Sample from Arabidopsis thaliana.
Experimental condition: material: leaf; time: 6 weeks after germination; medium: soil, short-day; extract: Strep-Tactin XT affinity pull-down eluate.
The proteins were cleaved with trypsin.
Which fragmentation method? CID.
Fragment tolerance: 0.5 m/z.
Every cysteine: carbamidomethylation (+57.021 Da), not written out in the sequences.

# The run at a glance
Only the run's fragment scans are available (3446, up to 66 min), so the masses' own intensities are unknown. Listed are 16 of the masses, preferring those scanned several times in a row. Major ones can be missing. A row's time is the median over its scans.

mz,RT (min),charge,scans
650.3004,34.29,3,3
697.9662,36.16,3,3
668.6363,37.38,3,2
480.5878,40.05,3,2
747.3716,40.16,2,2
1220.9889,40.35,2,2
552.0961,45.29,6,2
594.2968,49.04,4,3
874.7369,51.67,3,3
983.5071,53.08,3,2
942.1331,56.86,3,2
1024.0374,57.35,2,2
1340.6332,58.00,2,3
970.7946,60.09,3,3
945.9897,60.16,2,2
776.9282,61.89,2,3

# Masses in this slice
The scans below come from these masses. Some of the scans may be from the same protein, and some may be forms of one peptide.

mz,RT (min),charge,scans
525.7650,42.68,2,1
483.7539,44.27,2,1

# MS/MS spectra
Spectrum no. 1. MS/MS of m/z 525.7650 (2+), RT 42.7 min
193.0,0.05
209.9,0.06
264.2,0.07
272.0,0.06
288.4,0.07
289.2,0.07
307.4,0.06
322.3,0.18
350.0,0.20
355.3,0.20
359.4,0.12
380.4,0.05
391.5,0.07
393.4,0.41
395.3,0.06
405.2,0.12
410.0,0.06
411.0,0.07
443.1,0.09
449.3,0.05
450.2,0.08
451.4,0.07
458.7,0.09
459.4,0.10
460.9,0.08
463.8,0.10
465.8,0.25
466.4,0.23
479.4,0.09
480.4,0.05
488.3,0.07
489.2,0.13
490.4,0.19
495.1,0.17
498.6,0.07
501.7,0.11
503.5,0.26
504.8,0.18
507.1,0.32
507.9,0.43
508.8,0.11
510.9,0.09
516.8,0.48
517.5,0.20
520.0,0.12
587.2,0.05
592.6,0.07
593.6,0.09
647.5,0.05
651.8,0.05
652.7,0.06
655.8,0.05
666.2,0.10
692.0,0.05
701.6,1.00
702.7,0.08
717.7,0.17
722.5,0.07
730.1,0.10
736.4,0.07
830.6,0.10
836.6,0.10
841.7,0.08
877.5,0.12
Interpretation: not identified

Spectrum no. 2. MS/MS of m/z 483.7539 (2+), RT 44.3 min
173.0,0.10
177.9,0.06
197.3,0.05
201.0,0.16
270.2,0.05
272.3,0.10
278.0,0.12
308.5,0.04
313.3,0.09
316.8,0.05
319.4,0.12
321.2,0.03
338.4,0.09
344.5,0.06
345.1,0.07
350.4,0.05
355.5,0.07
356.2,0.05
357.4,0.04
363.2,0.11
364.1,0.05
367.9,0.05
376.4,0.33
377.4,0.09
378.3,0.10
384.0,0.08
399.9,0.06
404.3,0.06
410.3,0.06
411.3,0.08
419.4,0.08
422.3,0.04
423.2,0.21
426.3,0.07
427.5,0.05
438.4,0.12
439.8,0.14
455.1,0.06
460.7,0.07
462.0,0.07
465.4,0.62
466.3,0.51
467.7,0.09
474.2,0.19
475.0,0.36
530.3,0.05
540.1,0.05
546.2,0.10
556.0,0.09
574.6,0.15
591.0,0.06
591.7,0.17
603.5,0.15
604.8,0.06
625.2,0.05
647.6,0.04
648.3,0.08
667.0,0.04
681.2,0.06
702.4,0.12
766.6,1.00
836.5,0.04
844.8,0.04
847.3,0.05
Interpretation: SLYNLGGSR, 0.50
Peak annotations:
| m/z | ion |
|---|---|
| 766.6 | y7+ |
| 475.0 | prec-H2O++ |
| 376.4 | y4+ |
| 603.5 | y6+ |
| 319.4 | y3+ |
| 377.4 | y4+ M+1 |

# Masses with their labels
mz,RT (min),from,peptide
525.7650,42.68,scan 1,no label
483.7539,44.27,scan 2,SLYNLGGSR (uncertain)